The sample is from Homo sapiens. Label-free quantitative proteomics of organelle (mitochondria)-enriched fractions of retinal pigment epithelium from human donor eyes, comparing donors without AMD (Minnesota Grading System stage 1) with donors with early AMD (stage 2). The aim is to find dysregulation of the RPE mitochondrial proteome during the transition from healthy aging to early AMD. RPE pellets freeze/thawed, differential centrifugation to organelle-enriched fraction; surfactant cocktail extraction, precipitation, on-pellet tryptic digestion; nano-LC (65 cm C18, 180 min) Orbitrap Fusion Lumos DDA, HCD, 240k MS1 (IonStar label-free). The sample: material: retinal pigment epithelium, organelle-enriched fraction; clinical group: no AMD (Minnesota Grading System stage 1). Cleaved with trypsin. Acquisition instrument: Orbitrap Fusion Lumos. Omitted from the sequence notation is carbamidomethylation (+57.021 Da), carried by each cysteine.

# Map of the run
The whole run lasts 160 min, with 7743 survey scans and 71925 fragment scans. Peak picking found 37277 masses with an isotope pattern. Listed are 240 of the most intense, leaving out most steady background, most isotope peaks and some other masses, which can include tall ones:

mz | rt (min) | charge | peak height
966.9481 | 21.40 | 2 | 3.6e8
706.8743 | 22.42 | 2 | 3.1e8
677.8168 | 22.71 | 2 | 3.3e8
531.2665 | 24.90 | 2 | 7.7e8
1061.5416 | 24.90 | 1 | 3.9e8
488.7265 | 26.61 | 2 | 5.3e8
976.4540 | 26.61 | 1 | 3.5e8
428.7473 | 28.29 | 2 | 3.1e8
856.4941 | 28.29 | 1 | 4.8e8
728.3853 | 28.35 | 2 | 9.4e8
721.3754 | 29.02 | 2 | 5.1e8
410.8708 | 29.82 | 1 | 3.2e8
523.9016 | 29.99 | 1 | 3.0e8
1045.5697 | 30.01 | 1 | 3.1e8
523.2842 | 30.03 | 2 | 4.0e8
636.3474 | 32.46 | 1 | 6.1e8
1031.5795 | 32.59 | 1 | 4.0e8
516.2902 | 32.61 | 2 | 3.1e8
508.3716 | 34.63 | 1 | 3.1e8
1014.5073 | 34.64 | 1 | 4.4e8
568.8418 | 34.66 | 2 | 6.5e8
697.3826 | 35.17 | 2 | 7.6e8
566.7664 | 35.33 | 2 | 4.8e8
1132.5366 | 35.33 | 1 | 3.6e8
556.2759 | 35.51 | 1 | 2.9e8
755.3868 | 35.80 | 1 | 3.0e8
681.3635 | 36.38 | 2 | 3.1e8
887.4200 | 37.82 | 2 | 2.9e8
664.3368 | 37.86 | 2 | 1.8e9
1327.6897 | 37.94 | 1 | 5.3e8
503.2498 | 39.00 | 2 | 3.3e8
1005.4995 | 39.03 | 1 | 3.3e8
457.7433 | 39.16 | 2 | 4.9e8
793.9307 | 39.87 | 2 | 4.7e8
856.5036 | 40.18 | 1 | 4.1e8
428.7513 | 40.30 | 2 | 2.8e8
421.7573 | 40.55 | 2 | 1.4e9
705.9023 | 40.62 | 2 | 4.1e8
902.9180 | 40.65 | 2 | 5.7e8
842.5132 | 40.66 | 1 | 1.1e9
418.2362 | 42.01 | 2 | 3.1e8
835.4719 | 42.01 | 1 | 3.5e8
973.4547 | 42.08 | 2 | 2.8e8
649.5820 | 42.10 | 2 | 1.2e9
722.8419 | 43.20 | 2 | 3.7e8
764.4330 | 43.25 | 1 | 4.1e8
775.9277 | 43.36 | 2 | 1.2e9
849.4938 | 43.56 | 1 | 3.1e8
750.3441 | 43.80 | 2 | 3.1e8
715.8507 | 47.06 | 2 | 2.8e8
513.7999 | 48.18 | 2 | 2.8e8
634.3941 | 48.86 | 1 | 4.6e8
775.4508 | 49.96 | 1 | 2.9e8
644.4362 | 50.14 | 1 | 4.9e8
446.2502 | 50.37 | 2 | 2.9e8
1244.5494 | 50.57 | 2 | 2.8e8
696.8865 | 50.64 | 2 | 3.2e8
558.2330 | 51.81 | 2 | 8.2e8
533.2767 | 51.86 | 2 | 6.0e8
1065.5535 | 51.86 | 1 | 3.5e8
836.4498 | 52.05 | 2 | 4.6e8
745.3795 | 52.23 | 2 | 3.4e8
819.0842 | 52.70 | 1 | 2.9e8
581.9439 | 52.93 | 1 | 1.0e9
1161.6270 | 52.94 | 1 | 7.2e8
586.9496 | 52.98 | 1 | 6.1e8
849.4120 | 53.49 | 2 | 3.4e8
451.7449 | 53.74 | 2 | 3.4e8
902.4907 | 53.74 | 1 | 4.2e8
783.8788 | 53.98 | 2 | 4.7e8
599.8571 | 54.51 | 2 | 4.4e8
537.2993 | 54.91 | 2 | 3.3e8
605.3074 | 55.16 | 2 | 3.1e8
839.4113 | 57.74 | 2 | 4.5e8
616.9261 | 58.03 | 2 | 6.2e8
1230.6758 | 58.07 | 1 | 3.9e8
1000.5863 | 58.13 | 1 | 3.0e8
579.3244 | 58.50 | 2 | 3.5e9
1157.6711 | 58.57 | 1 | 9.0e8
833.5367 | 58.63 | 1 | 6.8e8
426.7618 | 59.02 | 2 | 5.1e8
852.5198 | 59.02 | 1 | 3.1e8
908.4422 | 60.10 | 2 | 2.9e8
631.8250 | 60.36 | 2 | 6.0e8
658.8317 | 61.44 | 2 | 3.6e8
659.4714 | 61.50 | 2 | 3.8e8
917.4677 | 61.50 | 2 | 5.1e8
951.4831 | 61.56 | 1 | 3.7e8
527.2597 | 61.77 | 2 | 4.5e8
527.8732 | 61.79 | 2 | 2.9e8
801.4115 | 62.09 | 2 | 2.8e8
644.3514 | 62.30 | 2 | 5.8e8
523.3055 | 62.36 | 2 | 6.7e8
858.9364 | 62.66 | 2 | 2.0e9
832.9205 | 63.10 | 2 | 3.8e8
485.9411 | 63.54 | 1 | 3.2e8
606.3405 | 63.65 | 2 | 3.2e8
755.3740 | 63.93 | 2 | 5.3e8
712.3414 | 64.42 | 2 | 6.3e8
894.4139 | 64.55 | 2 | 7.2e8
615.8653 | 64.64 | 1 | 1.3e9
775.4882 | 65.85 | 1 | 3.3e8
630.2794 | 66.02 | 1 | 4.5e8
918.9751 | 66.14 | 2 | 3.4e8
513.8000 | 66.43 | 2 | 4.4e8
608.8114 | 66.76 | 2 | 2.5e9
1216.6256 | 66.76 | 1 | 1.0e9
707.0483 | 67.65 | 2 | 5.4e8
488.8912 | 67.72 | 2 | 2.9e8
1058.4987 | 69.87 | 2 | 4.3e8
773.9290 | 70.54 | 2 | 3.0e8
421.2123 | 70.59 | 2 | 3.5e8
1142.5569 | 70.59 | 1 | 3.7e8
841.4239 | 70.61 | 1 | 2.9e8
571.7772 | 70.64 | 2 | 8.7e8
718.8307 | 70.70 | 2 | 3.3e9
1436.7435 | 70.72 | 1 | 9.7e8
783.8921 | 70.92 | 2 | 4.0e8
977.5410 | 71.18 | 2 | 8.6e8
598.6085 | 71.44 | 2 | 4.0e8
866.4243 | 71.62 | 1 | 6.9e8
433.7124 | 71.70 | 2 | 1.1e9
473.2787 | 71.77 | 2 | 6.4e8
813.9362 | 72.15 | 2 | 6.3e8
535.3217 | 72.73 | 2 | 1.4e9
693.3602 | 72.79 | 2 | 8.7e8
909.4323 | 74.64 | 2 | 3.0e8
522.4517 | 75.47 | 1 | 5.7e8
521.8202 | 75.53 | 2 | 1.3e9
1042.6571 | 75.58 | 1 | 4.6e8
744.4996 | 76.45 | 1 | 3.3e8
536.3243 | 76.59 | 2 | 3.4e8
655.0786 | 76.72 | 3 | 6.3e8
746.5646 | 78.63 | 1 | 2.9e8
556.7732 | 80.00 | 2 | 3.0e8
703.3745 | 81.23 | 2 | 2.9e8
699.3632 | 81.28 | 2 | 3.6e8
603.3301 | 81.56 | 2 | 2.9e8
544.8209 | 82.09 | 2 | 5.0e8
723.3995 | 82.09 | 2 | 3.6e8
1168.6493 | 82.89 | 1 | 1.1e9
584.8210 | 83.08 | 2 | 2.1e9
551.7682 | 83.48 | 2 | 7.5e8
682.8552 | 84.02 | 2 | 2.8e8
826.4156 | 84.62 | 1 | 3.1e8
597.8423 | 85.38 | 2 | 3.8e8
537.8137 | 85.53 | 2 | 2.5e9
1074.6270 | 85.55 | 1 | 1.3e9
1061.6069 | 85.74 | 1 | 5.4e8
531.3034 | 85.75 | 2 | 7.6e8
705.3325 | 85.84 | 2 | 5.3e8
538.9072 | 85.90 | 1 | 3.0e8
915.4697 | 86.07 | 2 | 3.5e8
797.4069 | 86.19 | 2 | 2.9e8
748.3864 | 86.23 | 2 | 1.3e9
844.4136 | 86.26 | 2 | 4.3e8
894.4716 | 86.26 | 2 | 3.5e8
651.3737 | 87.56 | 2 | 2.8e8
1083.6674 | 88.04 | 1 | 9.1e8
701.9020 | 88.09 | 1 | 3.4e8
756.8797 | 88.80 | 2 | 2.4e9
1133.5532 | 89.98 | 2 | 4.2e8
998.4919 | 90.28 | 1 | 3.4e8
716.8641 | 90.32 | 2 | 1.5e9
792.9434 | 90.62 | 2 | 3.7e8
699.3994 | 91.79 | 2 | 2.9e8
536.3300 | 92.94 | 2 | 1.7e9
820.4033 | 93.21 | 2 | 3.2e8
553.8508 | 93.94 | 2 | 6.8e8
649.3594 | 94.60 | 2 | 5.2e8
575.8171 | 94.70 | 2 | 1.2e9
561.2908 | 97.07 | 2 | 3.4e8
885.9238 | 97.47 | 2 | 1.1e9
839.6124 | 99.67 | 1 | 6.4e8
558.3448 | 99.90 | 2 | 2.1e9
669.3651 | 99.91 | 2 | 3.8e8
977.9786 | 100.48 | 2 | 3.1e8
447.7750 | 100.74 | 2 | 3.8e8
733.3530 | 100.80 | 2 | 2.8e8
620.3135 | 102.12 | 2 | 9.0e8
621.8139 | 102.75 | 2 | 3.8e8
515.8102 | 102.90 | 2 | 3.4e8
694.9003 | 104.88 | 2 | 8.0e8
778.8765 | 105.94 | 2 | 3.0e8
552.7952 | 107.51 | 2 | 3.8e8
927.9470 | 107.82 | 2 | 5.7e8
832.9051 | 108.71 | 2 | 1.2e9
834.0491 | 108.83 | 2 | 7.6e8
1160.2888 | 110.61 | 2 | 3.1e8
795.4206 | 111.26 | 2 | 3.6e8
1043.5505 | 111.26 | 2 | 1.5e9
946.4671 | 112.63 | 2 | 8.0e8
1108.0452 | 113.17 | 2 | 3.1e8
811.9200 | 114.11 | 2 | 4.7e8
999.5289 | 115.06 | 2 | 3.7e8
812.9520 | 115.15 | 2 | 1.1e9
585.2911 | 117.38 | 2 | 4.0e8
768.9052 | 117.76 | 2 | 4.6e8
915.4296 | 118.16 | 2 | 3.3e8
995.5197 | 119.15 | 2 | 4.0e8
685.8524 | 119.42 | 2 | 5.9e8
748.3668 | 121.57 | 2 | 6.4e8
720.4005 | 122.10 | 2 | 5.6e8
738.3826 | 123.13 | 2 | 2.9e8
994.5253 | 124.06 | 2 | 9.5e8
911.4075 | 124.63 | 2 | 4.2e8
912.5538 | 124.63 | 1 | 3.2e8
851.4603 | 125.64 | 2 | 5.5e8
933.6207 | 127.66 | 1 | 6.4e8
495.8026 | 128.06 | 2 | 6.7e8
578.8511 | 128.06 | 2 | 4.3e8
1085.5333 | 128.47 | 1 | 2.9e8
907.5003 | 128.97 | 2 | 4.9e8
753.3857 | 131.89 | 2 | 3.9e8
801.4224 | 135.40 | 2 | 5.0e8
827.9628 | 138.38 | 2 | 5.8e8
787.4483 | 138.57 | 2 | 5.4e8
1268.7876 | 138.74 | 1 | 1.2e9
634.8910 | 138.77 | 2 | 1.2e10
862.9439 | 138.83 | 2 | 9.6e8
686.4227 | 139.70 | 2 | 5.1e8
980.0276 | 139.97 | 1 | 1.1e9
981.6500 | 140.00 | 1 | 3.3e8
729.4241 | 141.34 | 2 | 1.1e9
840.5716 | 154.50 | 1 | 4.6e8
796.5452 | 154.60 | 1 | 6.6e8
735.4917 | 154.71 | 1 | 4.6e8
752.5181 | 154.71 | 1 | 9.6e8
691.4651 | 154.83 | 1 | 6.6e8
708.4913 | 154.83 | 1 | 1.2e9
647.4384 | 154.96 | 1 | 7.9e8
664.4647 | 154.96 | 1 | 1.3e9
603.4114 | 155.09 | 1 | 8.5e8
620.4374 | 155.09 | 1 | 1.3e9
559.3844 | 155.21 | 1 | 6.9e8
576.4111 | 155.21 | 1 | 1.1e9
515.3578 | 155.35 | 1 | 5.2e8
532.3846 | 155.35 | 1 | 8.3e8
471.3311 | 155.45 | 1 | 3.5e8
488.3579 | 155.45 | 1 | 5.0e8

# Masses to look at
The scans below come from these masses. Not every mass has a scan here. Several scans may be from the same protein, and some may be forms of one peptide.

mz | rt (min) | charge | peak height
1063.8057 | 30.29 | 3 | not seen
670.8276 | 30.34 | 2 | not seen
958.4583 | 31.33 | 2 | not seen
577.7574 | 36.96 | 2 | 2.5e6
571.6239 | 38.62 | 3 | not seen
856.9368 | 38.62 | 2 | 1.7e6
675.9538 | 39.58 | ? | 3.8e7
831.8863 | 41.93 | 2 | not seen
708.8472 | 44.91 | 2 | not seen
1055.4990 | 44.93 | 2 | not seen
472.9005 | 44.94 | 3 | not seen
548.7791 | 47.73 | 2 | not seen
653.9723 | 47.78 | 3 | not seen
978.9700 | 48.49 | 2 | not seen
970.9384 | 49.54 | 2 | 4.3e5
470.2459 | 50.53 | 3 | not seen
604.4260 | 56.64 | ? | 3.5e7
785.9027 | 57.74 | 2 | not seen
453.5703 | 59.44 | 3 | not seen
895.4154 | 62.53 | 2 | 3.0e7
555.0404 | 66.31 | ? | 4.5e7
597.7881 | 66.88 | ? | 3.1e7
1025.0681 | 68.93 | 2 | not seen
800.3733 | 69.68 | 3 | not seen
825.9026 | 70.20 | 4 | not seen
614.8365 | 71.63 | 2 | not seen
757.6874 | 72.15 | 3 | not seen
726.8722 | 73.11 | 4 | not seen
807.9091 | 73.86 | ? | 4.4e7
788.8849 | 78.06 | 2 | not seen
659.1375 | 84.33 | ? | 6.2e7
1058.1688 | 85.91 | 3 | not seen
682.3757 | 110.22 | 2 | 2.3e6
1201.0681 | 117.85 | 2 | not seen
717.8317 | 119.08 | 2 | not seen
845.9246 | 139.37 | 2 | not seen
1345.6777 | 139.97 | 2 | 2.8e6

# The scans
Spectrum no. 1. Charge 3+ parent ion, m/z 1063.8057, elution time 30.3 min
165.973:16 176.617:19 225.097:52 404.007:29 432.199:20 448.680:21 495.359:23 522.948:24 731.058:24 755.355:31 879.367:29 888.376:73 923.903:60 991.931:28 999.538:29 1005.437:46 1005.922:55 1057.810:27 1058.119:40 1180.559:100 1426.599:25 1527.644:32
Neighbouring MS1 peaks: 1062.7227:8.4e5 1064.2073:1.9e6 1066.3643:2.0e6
ID: HSLEGHLRDENNEEDAYPDNVHAAAEEK (prob. 0.60)
Source protein: Cationic amino acid transporter 2 (SLC7A2, P52569), if the peptide is right
Fragment ions:
m/z 225.097: b2
m/z 755.355: y7
m/z 879.367: b15-H2O^2
m/z 888.376: b15^2
m/z 923.903: b16^2
m/z 1005.437: b17^2
m/z 1057.810: parent-H2O^3
m/z 1058.119: parent-NH3^3
m/z 1180.559: y11
m/z 1426.599: y25^2

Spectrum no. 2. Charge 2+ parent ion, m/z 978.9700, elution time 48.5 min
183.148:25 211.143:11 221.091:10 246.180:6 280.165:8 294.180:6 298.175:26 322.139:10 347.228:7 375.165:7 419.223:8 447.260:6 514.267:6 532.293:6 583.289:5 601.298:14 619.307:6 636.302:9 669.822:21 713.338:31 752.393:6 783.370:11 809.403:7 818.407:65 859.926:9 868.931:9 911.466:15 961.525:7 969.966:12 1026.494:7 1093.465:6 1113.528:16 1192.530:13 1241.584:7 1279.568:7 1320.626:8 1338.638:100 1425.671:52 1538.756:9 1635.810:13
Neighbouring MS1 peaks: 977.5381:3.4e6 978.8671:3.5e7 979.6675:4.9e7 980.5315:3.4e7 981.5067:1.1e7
ID: YGTPISPQSDKFCETVK (prob. 0.99)
Source protein: Lecithin retinol acyltransferase (LRAT, O95237)
Fragment ions:
m/z 183.148: PI-CO internal
m/z 211.143: PI internal
m/z 221.091: b2
m/z 246.180: y2
m/z 280.165: PIS-H2O internal
m/z 298.175: PIS internal
m/z 322.139: b3
m/z 347.228: y3
m/z 514.267: b5-H2O
m/z 601.298: b6-H2O
m/z 619.307: b6
m/z 636.302: y5
m/z 669.822: y11^2
m/z 713.338: y12^2
m/z 783.370: y6
m/z 809.403: y14-H2O^2
m/z 818.407: y14^2
m/z 859.926: y15-H2O^2
m/z 868.931: y15^2
m/z 911.466: y7
m/z 969.966: parent-H2O^2
m/z 1026.494: y8
m/z 1113.528: y9
m/z 1241.584: y10
m/z 1320.626: y11-H2O
m/z 1338.638: y11
m/z 1425.671: y12
m/z 1538.756: y13
m/z 1635.810: y14

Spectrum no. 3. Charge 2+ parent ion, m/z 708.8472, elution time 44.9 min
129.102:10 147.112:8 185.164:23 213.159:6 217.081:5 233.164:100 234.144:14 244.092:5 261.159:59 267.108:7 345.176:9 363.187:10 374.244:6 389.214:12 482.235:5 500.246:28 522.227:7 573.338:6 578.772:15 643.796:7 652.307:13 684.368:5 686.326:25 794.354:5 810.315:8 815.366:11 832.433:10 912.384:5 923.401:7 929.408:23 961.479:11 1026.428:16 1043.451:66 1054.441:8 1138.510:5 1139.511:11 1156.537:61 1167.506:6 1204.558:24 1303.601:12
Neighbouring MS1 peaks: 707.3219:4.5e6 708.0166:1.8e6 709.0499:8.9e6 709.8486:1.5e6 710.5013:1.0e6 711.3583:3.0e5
ID: IFINNEWHESK (prob. 0.99)
Source protein: Retinaldehyde dehydrogenase 3 (ALDH1A3, P47895)
Fragment ions:
m/z 129.102: y1-H2O
m/z 147.112: y1
m/z 217.081: ES internal
m/z 233.164: a2
m/z 234.144: y2
m/z 244.092: NE internal
m/z 261.159: b2
m/z 267.108: HE internal
m/z 345.176: y3-H2O
m/z 363.187: y3
m/z 374.244: b3
m/z 482.235: y4-H2O
m/z 500.246: y4
m/z 522.227: y8^2
m/z 578.772: y9^2
m/z 643.796: y10-NH3^2
m/z 652.307: y10^2
m/z 686.326: y5
m/z 815.366: y6
m/z 912.384: y7-NH3
m/z 929.408: y7
m/z 1026.428: y8-NH3
m/z 1043.451: y8
m/z 1139.511: y9-NH3
m/z 1156.537: y9
m/z 1303.601: y10
Further peaks fit a co-eluting peptide: VIDQEMQAIGGQK, 2+, precursor 708.86. Ions: b2 213.159, y4 389.214, y6 573.338, y8 832.433, y9 961.479, y11 1204.558

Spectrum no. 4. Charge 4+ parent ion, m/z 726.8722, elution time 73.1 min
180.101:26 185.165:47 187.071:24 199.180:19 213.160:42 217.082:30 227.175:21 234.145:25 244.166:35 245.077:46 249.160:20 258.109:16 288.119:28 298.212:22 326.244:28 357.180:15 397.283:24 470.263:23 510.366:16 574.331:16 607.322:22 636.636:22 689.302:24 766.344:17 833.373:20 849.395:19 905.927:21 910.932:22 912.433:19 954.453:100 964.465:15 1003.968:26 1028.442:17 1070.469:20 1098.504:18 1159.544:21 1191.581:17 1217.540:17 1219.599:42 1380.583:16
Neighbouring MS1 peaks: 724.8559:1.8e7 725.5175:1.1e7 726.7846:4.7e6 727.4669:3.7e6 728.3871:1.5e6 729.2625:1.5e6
ID: VILLAVTGETPGGPNEHPATLDDHPEPK (prob. 0.90)
Source protein: FYVE, RhoGEF and PH domain-containing protein 4 (FGD4, Q96M96)
Fragment ions:
m/z 185.165: a2
m/z 213.160: b2
m/z 244.166: y2
m/z 288.119: TGE internal
m/z 298.212: LLA internal
m/z 326.244: b3
m/z 397.283: LLAV internal
m/z 470.263: y4
m/z 510.366: b5
m/z 607.322: y5
m/z 636.636: y18^3
m/z 905.927: y17^2
m/z 954.453: y18^2
m/z 1219.599: y11

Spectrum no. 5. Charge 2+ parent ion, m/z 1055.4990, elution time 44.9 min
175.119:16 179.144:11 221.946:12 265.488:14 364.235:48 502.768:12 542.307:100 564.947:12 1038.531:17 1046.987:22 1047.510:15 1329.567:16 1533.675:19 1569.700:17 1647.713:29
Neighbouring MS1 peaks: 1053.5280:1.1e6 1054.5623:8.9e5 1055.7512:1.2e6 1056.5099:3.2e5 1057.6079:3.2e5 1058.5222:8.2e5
ID: ILHVNGFNGEGGEEDPQAAR (prob. 0.90)
Source protein: Guanine nucleotide-binding protein G(s) subunit alpha isoforms short (GNAS, P63092)
Fragment ions:
m/z 175.119: y1
m/z 364.235: b3
m/z 542.307: y5
m/z 1046.987: parent-NH3^2
m/z 1329.567: y13
m/z 1533.675: y15
m/z 1647.713: y16

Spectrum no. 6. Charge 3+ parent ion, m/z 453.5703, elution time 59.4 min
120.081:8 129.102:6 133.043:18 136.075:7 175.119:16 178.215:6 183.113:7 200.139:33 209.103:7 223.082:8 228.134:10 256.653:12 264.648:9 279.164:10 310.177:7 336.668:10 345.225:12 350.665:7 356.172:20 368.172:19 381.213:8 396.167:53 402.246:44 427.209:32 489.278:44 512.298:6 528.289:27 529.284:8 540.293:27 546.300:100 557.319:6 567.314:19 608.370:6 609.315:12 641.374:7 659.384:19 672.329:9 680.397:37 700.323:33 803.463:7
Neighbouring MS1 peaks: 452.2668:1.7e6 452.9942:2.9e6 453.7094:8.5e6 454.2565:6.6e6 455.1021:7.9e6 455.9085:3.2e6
ID: AFHALCLGSGGLR (prob. 0.99)
Source protein: G-protein coupled receptor 143 (GPR143, P51810)
Fragment ions:
m/z 120.081: immonium F
m/z 133.043: immonium C(cam)
m/z 175.119: y1
m/z 209.103: HA internal
m/z 228.134: GGL internal
m/z 264.648: y6-H2O^2
m/z 345.225: y3
m/z 350.665: b6^2
m/z 356.172: b3
m/z 402.246: y4
m/z 427.209: b4
m/z 489.278: y5
m/z 512.298: a5
m/z 528.289: y6-H2O
m/z 540.293: b5
m/z 546.300: y6
m/z 641.374: y7-H2O
m/z 659.384: y7
m/z 672.329: a6
m/z 700.323: b6

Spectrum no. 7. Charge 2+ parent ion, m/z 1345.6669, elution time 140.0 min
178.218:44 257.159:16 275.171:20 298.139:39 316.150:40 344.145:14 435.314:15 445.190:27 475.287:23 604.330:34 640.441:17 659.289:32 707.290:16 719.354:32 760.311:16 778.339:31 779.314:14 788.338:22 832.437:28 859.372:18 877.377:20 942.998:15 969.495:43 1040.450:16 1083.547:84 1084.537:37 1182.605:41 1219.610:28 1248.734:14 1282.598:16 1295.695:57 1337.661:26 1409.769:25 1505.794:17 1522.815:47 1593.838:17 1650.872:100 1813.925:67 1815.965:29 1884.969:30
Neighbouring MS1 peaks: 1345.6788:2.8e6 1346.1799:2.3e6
ID: VDTVEDFAYGANILVNHLDESLQK (prob. 0.99)
Source protein: Lecithin retinol acyltransferase (LRAT, O95237)
Fragment ions:
m/z 257.159: y2-H2O
m/z 275.171: y2
m/z 298.139: b3-H2O
m/z 316.150: b3
m/z 344.145: VED internal
m/z 445.190: DTVE internal
m/z 475.287: y4
m/z 604.330: y5
m/z 659.289: b6
m/z 719.354: y6
m/z 788.338: b7-H2O
m/z 832.437: y7
m/z 859.372: b8-H2O
m/z 877.377: b8
m/z 942.998: y17^2
m/z 969.495: y8
m/z 1040.450: b9
m/z 1083.547: y9
m/z 1182.605: y10
m/z 1295.695: y11
m/z 1505.794: y13-NH3
m/z 1522.815: y13
m/z 1593.838: y14
m/z 1650.872: y15
m/z 1813.925: y16
m/z 1884.969: y17

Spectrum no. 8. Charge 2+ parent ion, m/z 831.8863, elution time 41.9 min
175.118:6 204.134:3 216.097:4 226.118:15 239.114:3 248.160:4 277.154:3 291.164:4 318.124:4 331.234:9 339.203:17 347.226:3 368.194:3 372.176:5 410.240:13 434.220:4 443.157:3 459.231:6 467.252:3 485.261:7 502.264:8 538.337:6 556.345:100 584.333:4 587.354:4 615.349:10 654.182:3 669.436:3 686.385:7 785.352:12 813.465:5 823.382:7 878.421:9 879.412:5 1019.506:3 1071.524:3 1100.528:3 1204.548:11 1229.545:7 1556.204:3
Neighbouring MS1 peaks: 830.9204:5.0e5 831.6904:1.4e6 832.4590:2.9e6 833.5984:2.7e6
ID: SQSRPNDIMAEVCR (prob. 0.90)
Source protein: 5'-AMP-activated protein kinase catalytic subunit alpha-1 (PRKAA1, Q13131)
Fragment ions:
m/z 175.118: y1
m/z 216.097: b2
m/z 318.124: y2-NH3
m/z 434.220: y3
m/z 459.231: b4
m/z 785.352: b7
m/z 823.382: parent-NH3^2
m/z 878.421: y7
m/z 1100.528: b10
m/z 1204.548: y10
m/z 1229.545: b11

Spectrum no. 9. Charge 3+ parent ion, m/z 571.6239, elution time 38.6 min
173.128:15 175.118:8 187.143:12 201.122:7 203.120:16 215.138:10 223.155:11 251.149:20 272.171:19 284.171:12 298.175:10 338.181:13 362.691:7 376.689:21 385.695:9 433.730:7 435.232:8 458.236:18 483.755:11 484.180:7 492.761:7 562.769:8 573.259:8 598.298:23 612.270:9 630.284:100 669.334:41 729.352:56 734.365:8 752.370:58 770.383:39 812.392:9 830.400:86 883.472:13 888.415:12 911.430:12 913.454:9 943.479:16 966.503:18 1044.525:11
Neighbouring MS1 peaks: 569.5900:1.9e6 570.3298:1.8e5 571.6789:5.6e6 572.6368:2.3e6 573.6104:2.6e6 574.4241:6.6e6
ID: HLSPYATLTVGDSSHK (prob. 0.99)
Source protein: Extended synaptotagmin-1 (ESYT1, Q9BSJ8)
Fragment ions:
m/z 173.128: LS-CO internal
m/z 187.143: TL-CO internal
m/z 201.122: LS internal
m/z 215.138: TL internal
m/z 223.155: a2
m/z 251.149: b2
m/z 284.171: y2
m/z 298.175: LSP internal
m/z 338.181: b3
m/z 376.689: b7-H2O^2
m/z 385.695: b7^2
m/z 435.232: b4
m/z 458.236: y4
m/z 483.755: b9-H2O^2
m/z 492.761: b9^2
m/z 573.259: y5
m/z 598.298: b5
m/z 612.270: y6-H2O
m/z 630.284: y6
m/z 669.334: b6
m/z 729.352: y7
m/z 752.370: b7-H2O
m/z 770.383: b7
m/z 812.392: y8-H2O
m/z 830.400: y8
m/z 883.472: b8
m/z 943.479: y9
m/z 966.503: b9-H2O
m/z 1044.525: y10

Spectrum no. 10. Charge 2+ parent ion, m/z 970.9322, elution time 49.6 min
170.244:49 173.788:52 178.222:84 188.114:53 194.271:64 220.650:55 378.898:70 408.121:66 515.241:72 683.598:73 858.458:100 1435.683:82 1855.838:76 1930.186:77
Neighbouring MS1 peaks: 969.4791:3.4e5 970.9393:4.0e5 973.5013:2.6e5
ID: SSDSEEAFETPESTTPVK (prob. 0.60)
Source protein: Transforming acidic coiled-coil-containing protein 2 (TACC2, O95359), if the peptide is right
Fragment ions:
m/z 858.458: y8
m/z 1435.683: y13

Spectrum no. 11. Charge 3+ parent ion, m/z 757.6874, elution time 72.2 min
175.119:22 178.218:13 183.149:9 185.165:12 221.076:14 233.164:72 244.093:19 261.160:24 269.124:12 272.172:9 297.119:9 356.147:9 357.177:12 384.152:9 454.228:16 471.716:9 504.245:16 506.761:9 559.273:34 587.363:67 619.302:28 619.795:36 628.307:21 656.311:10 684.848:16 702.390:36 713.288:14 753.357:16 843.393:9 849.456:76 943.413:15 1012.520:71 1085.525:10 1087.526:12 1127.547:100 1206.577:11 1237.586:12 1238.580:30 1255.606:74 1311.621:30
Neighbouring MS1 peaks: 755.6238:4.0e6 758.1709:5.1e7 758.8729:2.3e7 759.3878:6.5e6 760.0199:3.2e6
ID: QGGASQSDKTPEELFHPLGADS (prob. 0.60)
Source protein: Solute carrier family 2, facilitated glucose transporter member 1 (SLC2A1, P11166), if the peptide is right
Fragment ions:
m/z 221.076: y2
m/z 297.119: b4-NH3
m/z 384.152: b5-NH3
m/z 471.716: b10-H2O^2
m/z 559.273: y6
m/z 656.311: y12^2
m/z 713.288: b8-H2O
m/z 843.393: y8
m/z 943.413: b10-NH3
m/z 1085.525: y10
m/z 1311.621: y12

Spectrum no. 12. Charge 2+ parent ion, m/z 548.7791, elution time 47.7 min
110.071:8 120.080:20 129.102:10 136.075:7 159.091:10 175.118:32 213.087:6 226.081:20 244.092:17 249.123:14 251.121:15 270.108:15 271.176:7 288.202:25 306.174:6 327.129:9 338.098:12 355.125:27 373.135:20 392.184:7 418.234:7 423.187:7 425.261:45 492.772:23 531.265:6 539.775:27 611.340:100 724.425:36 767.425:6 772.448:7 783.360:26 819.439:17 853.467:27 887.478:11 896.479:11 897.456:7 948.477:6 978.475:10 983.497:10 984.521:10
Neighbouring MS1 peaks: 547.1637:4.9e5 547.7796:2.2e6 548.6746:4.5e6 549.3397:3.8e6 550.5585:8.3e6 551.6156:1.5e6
ID: ENEIWHLR (prob. 0.99)
Source protein: Centrosomal protein CCDC61 (CCDC61, Q9Y6R9)
Fragment ions:
m/z 110.071: immonium H
m/z 159.091: immonium W
m/z 175.118: y1
m/z 226.081: b2-H2O
m/z 244.092: b2
m/z 271.176: y2-NH3
m/z 288.202: y2
m/z 306.174: y4^2
m/z 355.125: b3-H2O
m/z 373.135: b3
m/z 418.234: y6-H2O^2
m/z 425.261: y3
m/z 539.775: parent-H2O^2
m/z 611.340: y4
m/z 724.425: y5
m/z 853.467: y6

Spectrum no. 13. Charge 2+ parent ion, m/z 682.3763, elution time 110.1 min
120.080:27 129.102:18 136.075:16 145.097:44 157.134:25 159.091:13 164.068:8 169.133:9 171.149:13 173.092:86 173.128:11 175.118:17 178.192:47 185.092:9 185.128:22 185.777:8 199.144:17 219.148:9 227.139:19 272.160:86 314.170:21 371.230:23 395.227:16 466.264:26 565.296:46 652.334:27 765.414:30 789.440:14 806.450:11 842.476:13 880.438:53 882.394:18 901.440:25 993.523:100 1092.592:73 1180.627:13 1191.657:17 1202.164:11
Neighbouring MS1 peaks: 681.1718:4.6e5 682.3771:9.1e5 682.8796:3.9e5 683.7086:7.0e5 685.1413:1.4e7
ID: TAVVIDLGEAFTK (prob. 0.99)
Source protein: Actin-related protein 10 (ACTR10, Q9NZ32)
Fragment ions:
m/z 120.080: immonium F
m/z 129.102: y1-H2O
m/z 145.097: a2
m/z 171.149: VV-CO internal
m/z 173.092: b2
m/z 199.144: VV internal
m/z 272.160: b3
m/z 371.230: b4
m/z 395.227: y3
m/z 466.264: y4
m/z 652.334: y6
m/z 765.414: y7
m/z 880.438: y8
m/z 993.523: y9
m/z 1092.592: y10
m/z 1191.657: y11

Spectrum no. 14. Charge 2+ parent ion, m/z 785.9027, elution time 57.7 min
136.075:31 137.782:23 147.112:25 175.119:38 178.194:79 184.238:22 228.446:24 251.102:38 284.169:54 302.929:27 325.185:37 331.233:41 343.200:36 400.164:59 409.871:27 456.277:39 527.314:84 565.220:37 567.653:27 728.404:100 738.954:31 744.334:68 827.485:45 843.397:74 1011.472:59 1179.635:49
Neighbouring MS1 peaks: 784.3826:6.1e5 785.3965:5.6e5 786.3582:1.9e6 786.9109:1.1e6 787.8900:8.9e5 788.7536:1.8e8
ID: DYLSHQVPISFHK (prob. 0.90)
Source protein: Beta-1,3-glucosyltransferase (B3GLCT, Q6Y288)
Fragment ions:
m/z 136.075: immonium Y
m/z 147.112: y1
m/z 251.102: a2
m/z 284.169: y2
m/z 325.185: QVP internal
m/z 728.404: y6
m/z 744.334: b6
m/z 827.485: y7
m/z 843.397: b7
m/z 1179.635: y10

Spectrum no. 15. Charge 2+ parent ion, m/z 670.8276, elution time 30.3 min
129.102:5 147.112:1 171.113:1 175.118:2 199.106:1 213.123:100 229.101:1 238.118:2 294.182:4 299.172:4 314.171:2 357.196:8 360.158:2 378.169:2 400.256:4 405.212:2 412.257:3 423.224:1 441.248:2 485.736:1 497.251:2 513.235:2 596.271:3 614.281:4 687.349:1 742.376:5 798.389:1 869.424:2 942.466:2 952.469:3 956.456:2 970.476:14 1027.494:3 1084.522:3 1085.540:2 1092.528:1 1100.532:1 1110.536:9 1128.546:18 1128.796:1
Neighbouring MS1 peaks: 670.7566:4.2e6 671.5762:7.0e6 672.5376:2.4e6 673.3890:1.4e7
ID: GTPMKPN[Deamidated]TQATPP (prob. 0.45); or GTPMKPNTQ[Deamidated]ATPP (prob. 0.15)
The doubt is over which residue is modified.
Source protein: Intercellular adhesion molecule 1 (ICAM1, P05362), if the peptide is right
Fragment ions for the leading candidate:
m/z 213.123: y2
m/z 229.101: PM internal
m/z 238.118: b3-H2O
m/z 314.171: y3
m/z 357.196: PMK internal
m/z 497.251: b5-H2O
m/z 513.235: PN[Deamidated]TQA internal
m/z 614.281: PN[Deamidated]TQAT internal
m/z 956.456: b9
m/z 1027.494: b10
m/z 1085.540: y10
m/z 1110.536: b11-H2O
m/z 1128.546: b11

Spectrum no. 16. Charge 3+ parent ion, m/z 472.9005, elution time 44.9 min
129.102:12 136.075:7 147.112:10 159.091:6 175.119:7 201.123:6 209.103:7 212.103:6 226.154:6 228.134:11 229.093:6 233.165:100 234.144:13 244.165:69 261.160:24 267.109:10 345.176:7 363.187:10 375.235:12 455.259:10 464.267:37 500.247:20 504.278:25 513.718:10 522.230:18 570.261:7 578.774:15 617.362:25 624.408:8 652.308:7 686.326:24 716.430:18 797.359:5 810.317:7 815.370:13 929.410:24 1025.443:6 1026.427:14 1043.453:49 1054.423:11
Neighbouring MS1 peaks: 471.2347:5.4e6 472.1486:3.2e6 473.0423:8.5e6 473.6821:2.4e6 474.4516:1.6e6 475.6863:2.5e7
The same neutral mass as scan 3, at another charge and at about the same time. Shared peaks include scan 3's y4, y5, y6, y7, y8, y8^2, y9^2 and y10^2.
ID: IFINNEWHESK (prob. 0.99)
Source protein: Retinaldehyde dehydrogenase 3 (ALDH1A3, P47895)
Fragment ions:
m/z 129.102: y1-H2O
m/z 147.112: y1
m/z 159.091: immonium W
m/z 228.134: IN internal
m/z 229.093: NN internal
m/z 233.165: a2
m/z 234.144: y2
m/z 261.160: b2
m/z 267.109: HE internal
m/z 345.176: y3-H2O
m/z 363.187: y3
m/z 500.247: y4
m/z 513.718: y8-NH3^2
m/z 522.230: y8^2
m/z 570.261: y9-NH3^2
m/z 578.774: y9^2
m/z 652.308: y10^2
m/z 686.326: y5
m/z 797.359: y6-H2O
m/z 815.370: y6
m/z 929.410: y7
m/z 1025.443: y8-H2O
m/z 1026.427: y8-NH3
m/z 1043.453: y8

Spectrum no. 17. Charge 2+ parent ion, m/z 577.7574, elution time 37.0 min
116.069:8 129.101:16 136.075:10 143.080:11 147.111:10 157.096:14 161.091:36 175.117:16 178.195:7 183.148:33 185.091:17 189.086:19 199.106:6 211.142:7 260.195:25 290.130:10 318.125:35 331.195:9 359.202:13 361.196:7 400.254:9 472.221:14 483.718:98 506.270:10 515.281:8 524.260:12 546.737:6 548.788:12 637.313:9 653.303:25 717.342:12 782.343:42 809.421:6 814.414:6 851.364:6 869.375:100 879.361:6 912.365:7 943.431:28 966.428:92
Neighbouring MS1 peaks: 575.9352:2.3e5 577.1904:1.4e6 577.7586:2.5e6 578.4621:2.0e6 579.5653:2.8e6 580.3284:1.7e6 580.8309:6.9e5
ID: TSPSEEYWR (prob. 0.99)
Source protein: Sodium- and chloride-dependent glycine transporter 1 (SLC6A9, P48067)
Fragment ions:
m/z 136.075: immonium Y
m/z 157.096: SP-CO internal
m/z 161.091: a2
m/z 175.117: y1
m/z 185.091: SP internal
m/z 189.086: b2
m/z 361.196: y2
m/z 483.718: y7^2
m/z 524.260: y3
m/z 653.303: y4
m/z 782.343: y5
m/z 851.364: y6-H2O
m/z 869.375: y6
m/z 966.428: y7
Further peaks fit a co-eluting peptide: ENDCMFPSR, 2+, precursor 578.23. Ions: y3 359.202, y4 506.270, y5 637.313, y7 912.365

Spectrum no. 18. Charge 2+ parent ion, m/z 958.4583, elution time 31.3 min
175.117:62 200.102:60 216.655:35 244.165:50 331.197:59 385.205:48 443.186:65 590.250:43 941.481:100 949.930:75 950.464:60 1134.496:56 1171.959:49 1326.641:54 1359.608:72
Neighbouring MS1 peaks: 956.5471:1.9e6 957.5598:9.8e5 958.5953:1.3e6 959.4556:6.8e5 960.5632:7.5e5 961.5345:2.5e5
ID: AQNEFKDEAQSLSHSPK (prob. 0.90)
Source protein: PDZ domain-containing protein 8 (PDZD8, Q8NEN9)
Fragment ions:
m/z 200.102: b2
m/z 244.165: y2
m/z 331.197: y3
m/z 443.186: b4
m/z 590.250: b5

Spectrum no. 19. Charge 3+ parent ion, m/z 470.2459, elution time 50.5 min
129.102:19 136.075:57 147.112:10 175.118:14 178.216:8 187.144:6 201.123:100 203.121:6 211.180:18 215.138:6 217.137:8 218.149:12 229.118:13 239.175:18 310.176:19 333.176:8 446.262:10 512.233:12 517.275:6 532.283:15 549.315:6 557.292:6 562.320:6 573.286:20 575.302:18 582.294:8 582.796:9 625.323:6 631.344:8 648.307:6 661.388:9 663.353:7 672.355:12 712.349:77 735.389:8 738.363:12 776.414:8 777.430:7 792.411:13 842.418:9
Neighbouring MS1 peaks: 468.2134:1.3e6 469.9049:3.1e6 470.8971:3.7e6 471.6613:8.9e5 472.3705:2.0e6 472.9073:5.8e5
ID: unassigned

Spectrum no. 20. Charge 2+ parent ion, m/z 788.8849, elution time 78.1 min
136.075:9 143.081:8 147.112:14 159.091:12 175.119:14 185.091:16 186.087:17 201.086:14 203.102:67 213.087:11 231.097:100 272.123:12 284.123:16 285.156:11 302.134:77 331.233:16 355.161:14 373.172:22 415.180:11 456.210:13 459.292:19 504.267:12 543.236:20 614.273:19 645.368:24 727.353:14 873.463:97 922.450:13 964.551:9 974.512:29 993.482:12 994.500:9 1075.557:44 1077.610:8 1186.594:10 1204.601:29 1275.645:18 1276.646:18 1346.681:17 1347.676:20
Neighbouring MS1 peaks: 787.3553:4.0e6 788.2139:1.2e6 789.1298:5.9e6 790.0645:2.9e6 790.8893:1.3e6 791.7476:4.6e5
ID: TEAAETTPMWQALK (prob. 0.99)
Source protein: Adenosine 3'-phospho 5'-phosphosulfate transporter 1 (SLC35B2, Q8TB61)
Fragment ions:
m/z 143.081: AA internal
m/z 147.112: y1
m/z 159.091: immonium W
m/z 201.086: EA internal
m/z 203.102: a2
m/z 213.087: b2-H2O
m/z 231.097: b2
m/z 272.123: EAA internal
m/z 284.123: b3-H2O
m/z 302.134: b3
m/z 331.233: y3
m/z 355.161: b4-H2O
m/z 373.172: b4
m/z 415.180: PMW internal
m/z 459.292: y4
m/z 543.236: PMWQ internal
m/z 614.273: PMWQA internal
m/z 645.368: y5
m/z 727.353: PMWQAL internal
m/z 873.463: y7
m/z 974.512: y8
m/z 1075.557: y9
m/z 1186.594: y10-H2O
m/z 1204.601: y10
m/z 1275.645: y11
m/z 1276.646: y11 iso1
m/z 1346.681: y12
m/z 1347.676: y12 iso1

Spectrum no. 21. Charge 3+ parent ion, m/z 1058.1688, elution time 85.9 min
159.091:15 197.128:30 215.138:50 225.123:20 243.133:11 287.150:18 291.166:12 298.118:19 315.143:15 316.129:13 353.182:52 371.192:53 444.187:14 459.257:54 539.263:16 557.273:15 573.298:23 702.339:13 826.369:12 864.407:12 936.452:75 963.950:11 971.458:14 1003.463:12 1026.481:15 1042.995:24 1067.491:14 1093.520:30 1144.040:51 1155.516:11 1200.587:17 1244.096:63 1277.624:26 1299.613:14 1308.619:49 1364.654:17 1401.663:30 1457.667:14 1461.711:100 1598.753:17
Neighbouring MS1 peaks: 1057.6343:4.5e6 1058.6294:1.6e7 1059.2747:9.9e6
ID: EIQWESLTTSAAEGAHPSPLMPHENPASGK (prob. 0.99)
Source protein: G-protein coupled receptor 143 (GPR143, P51810)
Fragment ions:
m/z 159.091: immonium W
m/z 215.138: a2
m/z 225.123: b2-H2O
m/z 243.133: b2
m/z 287.150: y6^2
m/z 291.166: y3
m/z 298.118: WE-H2O internal
m/z 315.143: QW internal
m/z 316.129: WE internal
m/z 353.182: b3-H2O
m/z 371.192: b3
m/z 444.187: QWE internal
m/z 459.257: y5
m/z 539.263: b4-H2O
m/z 557.273: b4
m/z 573.298: y6
m/z 702.339: y7
m/z 936.452: y9
m/z 963.950: y19^2
m/z 1042.995: y21^2
m/z 1067.491: y10
m/z 1093.520: y22^2
m/z 1144.040: y23^2
m/z 1200.587: y24^2
m/z 1244.096: y25^2
m/z 1277.624: y12
m/z 1299.613: b12-H2O
m/z 1308.619: y26^2
m/z 1364.654: y13
m/z 1401.663: y27^2
m/z 1461.711: y14
m/z 1598.753: y15

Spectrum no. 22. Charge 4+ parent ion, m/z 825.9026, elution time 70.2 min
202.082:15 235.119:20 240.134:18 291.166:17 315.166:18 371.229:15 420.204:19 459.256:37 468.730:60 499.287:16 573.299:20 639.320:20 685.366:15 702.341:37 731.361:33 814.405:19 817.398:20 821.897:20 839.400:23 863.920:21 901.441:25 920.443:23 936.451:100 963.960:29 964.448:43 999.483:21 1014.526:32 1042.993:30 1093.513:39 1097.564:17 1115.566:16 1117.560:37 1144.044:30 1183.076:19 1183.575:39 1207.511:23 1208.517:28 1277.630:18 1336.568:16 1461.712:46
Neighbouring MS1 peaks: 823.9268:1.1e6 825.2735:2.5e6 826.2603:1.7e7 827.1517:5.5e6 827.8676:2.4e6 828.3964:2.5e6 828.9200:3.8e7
Compared with scan 21, the neutral mass is about 128.10 Da heavier. The peaks in common include scan 21's y7, y9, y12, y14, y19^2, y21^2, y22^2 and y23^2. Moved by the same mass: scan 21's b2 to 371.229 (b3 here), b3 to 499.287 (b4 here), b4 to 685.366 (b5 here).
ID: KEIQWESLTTSAAEGAHPSPLMPHENPASGK (prob. 0.99)
Source protein: G-protein coupled receptor 143 (GPR143, P51810)
Fragment ions:
m/z 235.119: HP internal
m/z 240.134: b2-H2O
m/z 291.166: y3
m/z 371.229: b3
m/z 420.204: y8^2
m/z 459.256: y5
m/z 468.730: y9^2
m/z 499.287: b4
m/z 573.299: y6
m/z 639.320: y12^2
m/z 685.366: b5
m/z 702.341: y7
m/z 731.361: y14^2
m/z 814.405: b6
m/z 839.400: y8
m/z 863.920: y17^2
m/z 901.441: b7
m/z 920.443: b17^2
m/z 936.451: y9
m/z 963.960: y19^2
m/z 999.483: y20^2
m/z 1014.526: b8
m/z 1042.993: y21^2
m/z 1093.513: y22^2
m/z 1097.564: b9-H2O
m/z 1115.566: b9
m/z 1117.560: b21^2
m/z 1144.044: y23^2
m/z 1183.076: b22^2
m/z 1183.575: b22^2 iso1
m/z 1277.630: y12
m/z 1461.712: y14

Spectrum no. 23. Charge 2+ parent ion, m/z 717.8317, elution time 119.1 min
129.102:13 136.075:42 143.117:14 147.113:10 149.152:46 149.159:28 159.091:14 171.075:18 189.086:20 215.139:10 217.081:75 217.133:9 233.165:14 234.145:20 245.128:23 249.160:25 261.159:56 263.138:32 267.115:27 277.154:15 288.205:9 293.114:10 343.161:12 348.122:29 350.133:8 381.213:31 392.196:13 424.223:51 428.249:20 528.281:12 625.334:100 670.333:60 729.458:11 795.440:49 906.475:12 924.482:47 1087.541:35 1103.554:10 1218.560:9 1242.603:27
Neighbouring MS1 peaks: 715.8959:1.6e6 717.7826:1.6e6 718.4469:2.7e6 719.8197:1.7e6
ID: TDMYEGLPFFSK (prob. 0.99)
Source protein: Calcium-independent phospholipase A2-gamma (PNPLA8, Q9NP80)
Fragment ions:
m/z 129.102: y1-H2O
m/z 136.075: immonium Y
m/z 147.113: y1
m/z 189.086: a2
m/z 217.081: b2
m/z 217.133: PF-CO internal
m/z 234.145: y2
m/z 245.128: PF internal
m/z 293.114: YE internal
m/z 348.122: b3
m/z 350.133: YEG internal
m/z 381.213: y3
m/z 392.196: PFF internal
m/z 528.281: y4
m/z 625.334: y5
m/z 795.440: y7
m/z 906.475: y8-H2O
m/z 924.482: y8
m/z 1087.541: y9

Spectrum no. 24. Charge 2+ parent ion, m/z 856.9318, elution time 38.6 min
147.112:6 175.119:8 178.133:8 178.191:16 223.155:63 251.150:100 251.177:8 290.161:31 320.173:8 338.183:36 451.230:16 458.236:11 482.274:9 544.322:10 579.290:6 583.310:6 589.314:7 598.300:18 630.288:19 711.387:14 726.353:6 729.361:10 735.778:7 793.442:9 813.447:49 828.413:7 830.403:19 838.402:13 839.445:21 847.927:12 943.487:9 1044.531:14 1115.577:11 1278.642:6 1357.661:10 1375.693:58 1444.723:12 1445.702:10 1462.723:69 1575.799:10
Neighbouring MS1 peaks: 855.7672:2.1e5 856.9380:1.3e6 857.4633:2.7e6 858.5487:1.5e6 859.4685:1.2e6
Same neutral mass as scan 9, in a different charge state and at about the same time. Recurring here: that scan's b3, b5, y4, y6, y7, y8, y9 and y10.
ID: HLSPYATLTVGDSSHK (prob. 0.99)
Source protein: Extended synaptotagmin-1 (ESYT1, Q9BSJ8)
Fragment ions:
m/z 147.112: y1
m/z 223.155: a2
m/z 251.150: b2
m/z 320.173: b3-H2O
m/z 338.183: b3
m/z 458.236: y4
m/z 598.300: b5
m/z 630.288: y6
m/z 729.361: y7
m/z 830.403: y8
m/z 847.927: parent-H2O^2
m/z 943.487: y9
m/z 1044.531: y10
m/z 1115.577: y11
m/z 1278.642: y12
m/z 1357.661: y13-H2O
m/z 1375.693: y13
m/z 1444.723: y14-H2O
m/z 1445.702: y14-NH3
m/z 1462.723: y14
m/z 1575.799: y15

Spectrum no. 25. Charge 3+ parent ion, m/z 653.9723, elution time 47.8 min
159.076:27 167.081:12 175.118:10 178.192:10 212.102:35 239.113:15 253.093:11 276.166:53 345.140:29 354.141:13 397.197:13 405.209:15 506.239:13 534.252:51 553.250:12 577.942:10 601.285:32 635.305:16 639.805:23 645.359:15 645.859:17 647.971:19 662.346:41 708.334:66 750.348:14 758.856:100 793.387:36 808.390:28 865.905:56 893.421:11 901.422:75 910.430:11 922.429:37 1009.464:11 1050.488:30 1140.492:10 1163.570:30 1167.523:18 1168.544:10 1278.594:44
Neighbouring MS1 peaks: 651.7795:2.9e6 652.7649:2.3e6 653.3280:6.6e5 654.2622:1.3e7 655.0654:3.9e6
ID: GTADVTHDLQEMKEE[Methyl]SR (prob. 0.60); or GTADVTHDLQEMKEESR[Methyl] (prob. 0.20)
The doubt is over which residue is modified.
Source protein: Solute carrier family 2, facilitated glucose transporter member 1 (SLC2A1, P11166), if the peptide is right
Fragment ions for the leading candidate:
m/z 159.076: b2
m/z 175.118: y1
m/z 212.102: b3-H2O
m/z 239.113: TH internal
m/z 253.093: HD internal
m/z 345.140: b4
m/z 354.141: THD internal
m/z 397.197: y6^2
m/z 405.209: y3
m/z 534.252: y4
m/z 601.285: y15^3
m/z 639.805: y10^2
m/z 647.971: parent-H2O^3
m/z 662.346: y5
m/z 708.334: y11^2
m/z 750.348: y12-NH3^2
m/z 758.856: y12^2
m/z 793.387: y6
m/z 808.390: y13^2
m/z 865.905: y14^2
m/z 901.422: y15^2
m/z 910.430: b9
m/z 922.429: y7
m/z 1050.488: y8
m/z 1163.570: y9
m/z 1167.523: b11
m/z 1278.594: y10

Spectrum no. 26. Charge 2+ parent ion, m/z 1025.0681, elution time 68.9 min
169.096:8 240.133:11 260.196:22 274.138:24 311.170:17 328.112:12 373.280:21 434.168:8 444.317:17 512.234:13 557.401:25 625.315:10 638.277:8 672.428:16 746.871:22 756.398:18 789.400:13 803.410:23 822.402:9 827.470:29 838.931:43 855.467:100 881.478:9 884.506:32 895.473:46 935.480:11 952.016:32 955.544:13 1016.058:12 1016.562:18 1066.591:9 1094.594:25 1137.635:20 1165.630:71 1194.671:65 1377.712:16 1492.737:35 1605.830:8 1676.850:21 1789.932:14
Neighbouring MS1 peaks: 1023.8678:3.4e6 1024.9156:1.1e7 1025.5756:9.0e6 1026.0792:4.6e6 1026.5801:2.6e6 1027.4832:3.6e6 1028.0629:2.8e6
ID: KREEAAAVPAAAPDDLALLK (prob. 0.99)
Source protein: Protein LYRIC (MTDH, Q86UE4)
Fragment ions:
m/z 169.096: PA internal
m/z 240.133: PAA internal
m/z 260.196: y2
m/z 311.170: PAAA internal
m/z 328.112: PDD internal
m/z 373.280: y3
m/z 444.317: y4
m/z 512.234: PDDLA internal
m/z 557.401: y5
m/z 625.315: PDDLAL internal
m/z 672.428: y6
m/z 746.871: b15^2
m/z 756.398: b7
m/z 803.410: b16^2
m/z 827.470: a8
m/z 838.931: b17^2
m/z 855.467: b8
m/z 884.506: y8
m/z 895.473: b18^2
m/z 952.016: b19^2
m/z 955.544: y9
m/z 1016.058: parent-H2O^2
m/z 1016.562: parent-NH3^2
m/z 1066.591: a11
m/z 1094.594: b11
m/z 1137.635: a12
m/z 1165.630: b12
m/z 1194.671: y12
m/z 1377.712: b14
m/z 1492.737: b15
m/z 1605.830: b16
m/z 1676.850: b17
m/z 1789.932: b18

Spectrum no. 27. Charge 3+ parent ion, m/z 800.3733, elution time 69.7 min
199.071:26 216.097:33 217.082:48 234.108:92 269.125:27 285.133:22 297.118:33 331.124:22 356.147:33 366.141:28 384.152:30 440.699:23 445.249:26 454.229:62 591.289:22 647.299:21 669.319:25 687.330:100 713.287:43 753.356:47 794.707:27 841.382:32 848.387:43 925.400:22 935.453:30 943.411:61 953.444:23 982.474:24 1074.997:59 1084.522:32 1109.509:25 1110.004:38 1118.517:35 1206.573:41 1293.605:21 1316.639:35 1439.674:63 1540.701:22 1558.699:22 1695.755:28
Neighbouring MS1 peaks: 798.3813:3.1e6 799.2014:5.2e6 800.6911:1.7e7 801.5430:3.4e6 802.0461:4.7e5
ID: QGGASQSDKTPEELFHPLGADSQ (prob. 0.60)
Source protein: Solute carrier family 2, facilitated glucose transporter member 1 (SLC2A1, P11166), if the peptide is right
Fragment ions:
m/z 216.097: y2-H2O
m/z 217.082: y2-NH3
m/z 234.108: y2
m/z 285.133: FH internal
m/z 297.118: b4-NH3
m/z 331.124: y3-H2O
m/z 384.152: b5-NH3
m/z 454.229: PLGAD internal
m/z 669.319: y7-H2O
m/z 687.330: y7
m/z 713.287: b8-H2O
m/z 753.356: PEELFH internal
m/z 794.707: parent-NH3^3
m/z 841.382: b9-H2O
m/z 848.387: b16-NH3^2
m/z 943.411: b10-NH3
m/z 953.444: y9-H2O
m/z 1074.997: b21-NH3^2
m/z 1084.522: y10
m/z 1118.517: b22-NH3^2
m/z 1439.674: y13
m/z 1540.701: y14
m/z 1558.699: b15-NH3
m/z 1695.755: b16-NH3

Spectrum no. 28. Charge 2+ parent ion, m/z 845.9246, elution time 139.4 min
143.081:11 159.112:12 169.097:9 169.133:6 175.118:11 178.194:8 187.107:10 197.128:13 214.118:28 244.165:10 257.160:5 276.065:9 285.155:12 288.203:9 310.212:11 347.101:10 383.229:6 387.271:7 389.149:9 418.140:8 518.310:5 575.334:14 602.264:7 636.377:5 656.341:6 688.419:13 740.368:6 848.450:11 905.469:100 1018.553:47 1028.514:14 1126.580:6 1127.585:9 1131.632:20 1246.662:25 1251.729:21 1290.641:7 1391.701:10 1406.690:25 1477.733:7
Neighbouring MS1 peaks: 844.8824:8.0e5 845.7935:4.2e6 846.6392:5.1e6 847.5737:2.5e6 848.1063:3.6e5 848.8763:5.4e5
ID: AAAACDLLGCLGMVIR (prob. 0.99)
Source protein: G-protein coupled receptor 143 (GPR143, P51810)
Fragment ions:
m/z 143.081: b2
m/z 175.118: y1
m/z 214.118: b3
m/z 257.160: a4
m/z 276.065: CD internal
m/z 285.155: b4
m/z 288.203: y2
m/z 347.101: ACD internal
m/z 387.271: y3
m/z 389.149: CDL internal
m/z 418.140: AACD internal
m/z 518.310: y4
m/z 575.334: y5
m/z 688.419: y6
m/z 848.450: y7
m/z 905.469: y8
m/z 1018.553: y9
m/z 1131.632: y10
m/z 1246.662: y11
m/z 1406.690: y12
m/z 1477.733: y13

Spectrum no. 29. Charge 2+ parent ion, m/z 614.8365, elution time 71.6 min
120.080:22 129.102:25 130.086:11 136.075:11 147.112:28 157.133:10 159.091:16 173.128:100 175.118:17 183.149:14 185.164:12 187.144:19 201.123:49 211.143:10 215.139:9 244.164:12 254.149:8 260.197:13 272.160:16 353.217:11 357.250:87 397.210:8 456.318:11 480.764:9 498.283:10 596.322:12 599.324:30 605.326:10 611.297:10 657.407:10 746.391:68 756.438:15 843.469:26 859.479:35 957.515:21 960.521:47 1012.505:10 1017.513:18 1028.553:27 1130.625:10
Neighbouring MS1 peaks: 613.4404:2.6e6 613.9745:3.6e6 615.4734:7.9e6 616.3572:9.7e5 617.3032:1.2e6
ID: SLANSGGWVPIK (prob. 0.99)
Source protein: Centrosomal protein CCDC61 (CCDC61, Q9Y6R9)
Fragment ions:
m/z 129.102: y1-H2O
m/z 130.086: y1-NH3
m/z 147.112: y1
m/z 159.091: immonium W
m/z 173.128: a2
m/z 183.149: PI-CO internal
m/z 201.123: b2
m/z 211.143: PI internal
m/z 244.164: a3
m/z 254.149: b3-H2O
m/z 260.197: y2
m/z 272.160: b3
m/z 357.250: y3
m/z 456.318: y4
m/z 756.438: y7
m/z 843.469: y8
m/z 957.515: y9
m/z 1028.553: y10
Further peaks fit a co-eluting peptide: VGITLFTVSHR, 2+, precursor 615.35. Ions: y1 175.118, y5 599.324, y6 746.391, y7 859.479, y8 960.521, y10 1130.625

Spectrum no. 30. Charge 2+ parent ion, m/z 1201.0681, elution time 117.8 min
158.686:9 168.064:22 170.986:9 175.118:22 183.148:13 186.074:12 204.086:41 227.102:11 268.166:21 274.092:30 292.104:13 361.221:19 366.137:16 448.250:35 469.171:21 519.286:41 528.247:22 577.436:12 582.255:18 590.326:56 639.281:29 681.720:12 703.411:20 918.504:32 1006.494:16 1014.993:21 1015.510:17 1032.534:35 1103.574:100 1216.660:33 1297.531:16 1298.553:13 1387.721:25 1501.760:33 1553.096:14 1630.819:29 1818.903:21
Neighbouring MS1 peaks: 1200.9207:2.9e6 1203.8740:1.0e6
ID: none found

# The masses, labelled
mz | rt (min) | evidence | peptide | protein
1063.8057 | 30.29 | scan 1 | HSLEGHLRDENNEEDAYPDNVHAAAEEK (uncertain) | SLC7A2, if the peptide is right
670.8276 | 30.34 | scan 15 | GTPMKPN[Deamidated]TQATPP (only a guess) | ICAM1, if the peptide is right
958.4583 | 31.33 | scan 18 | AQNEFKDEAQSLSHSPK | PDZD8
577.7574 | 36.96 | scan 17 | TSPSEEYWR | SLC6A9
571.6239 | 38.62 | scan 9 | HLSPYATLTVGDSSHK | ESYT1
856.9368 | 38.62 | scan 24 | HLSPYATLTVGDSSHK | ESYT1
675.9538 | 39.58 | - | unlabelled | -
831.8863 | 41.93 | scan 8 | SQSRPNDIMAEVCR | PRKAA1
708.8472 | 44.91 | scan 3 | IFINNEWHESK | ALDH1A3
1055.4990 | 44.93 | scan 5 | ILHVNGFNGEGGEEDPQAAR | GNAS
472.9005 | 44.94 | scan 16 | IFINNEWHESK | ALDH1A3
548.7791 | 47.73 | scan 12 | ENEIWHLR | CCDC61
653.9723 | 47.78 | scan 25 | GTADVTHDLQEMKEE[Methyl]SR (uncertain) | SLC2A1, if the peptide is right
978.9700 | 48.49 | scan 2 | YGTPISPQSDKFCETVK | LRAT
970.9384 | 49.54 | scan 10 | SSDSEEAFETPESTTPVK (uncertain) | TACC2, if the peptide is right
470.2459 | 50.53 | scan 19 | unlabelled | -
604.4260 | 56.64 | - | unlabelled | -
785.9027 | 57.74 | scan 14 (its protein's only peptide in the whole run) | DYLSHQVPISFHK | B3GLCT (rests on one peptide)
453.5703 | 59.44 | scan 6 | AFHALCLGSGGLR | GPR143
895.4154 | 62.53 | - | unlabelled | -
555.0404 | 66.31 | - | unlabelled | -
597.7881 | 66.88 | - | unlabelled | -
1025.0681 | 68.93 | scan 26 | KREEAAAVPAAAPDDLALLK | MTDH
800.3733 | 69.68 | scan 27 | QGGASQSDKTPEELFHPLGADSQ (uncertain) | SLC2A1, if the peptide is right
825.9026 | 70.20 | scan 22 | KEIQWESLTTSAAEGAHPSPLMPHENPASGK | GPR143
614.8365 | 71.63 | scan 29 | SLANSGGWVPIK | CCDC61
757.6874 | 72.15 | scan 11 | QGGASQSDKTPEELFHPLGADS (uncertain) | SLC2A1, if the peptide is right
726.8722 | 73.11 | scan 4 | VILLAVTGETPGGPNEHPATLDDHPEPK | FGD4
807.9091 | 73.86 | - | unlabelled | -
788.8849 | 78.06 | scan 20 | TEAAETTPMWQALK | SLC35B2
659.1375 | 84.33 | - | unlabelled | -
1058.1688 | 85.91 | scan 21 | EIQWESLTTSAAEGAHPSPLMPHENPASGK | GPR143
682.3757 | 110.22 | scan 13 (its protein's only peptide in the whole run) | TAVVIDLGEAFTK | ACTR10 (rests on one peptide)
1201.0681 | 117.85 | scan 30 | unlabelled | -
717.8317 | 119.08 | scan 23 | TDMYEGLPFFSK | PNPLA8
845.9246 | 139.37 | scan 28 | AAAACDLLGCLGMVIR | GPR143
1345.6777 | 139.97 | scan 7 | VDTVEDFAYGANILVNHLDESLQK | LRAT

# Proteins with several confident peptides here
- Scans 2 and 7: 2 peptides of Lecithin retinol acyltransferase (LRAT, O95237). These scans cover residues 110-133 and 170-186 of its 230 residues.
- Scans 6, 21, 22 and 28: 4 peptides of G-protein coupled receptor 143 (GPR143, P51810). These scans cover residues 28-40, 73-88 and 325-355 of its 404 residues.
- Scans 12 and 29: 2 peptides of Centrosomal protein CCDC61 (CCDC61, Q9Y6R9). These scans cover residues 175-182 and 469-480 of its 512 residues.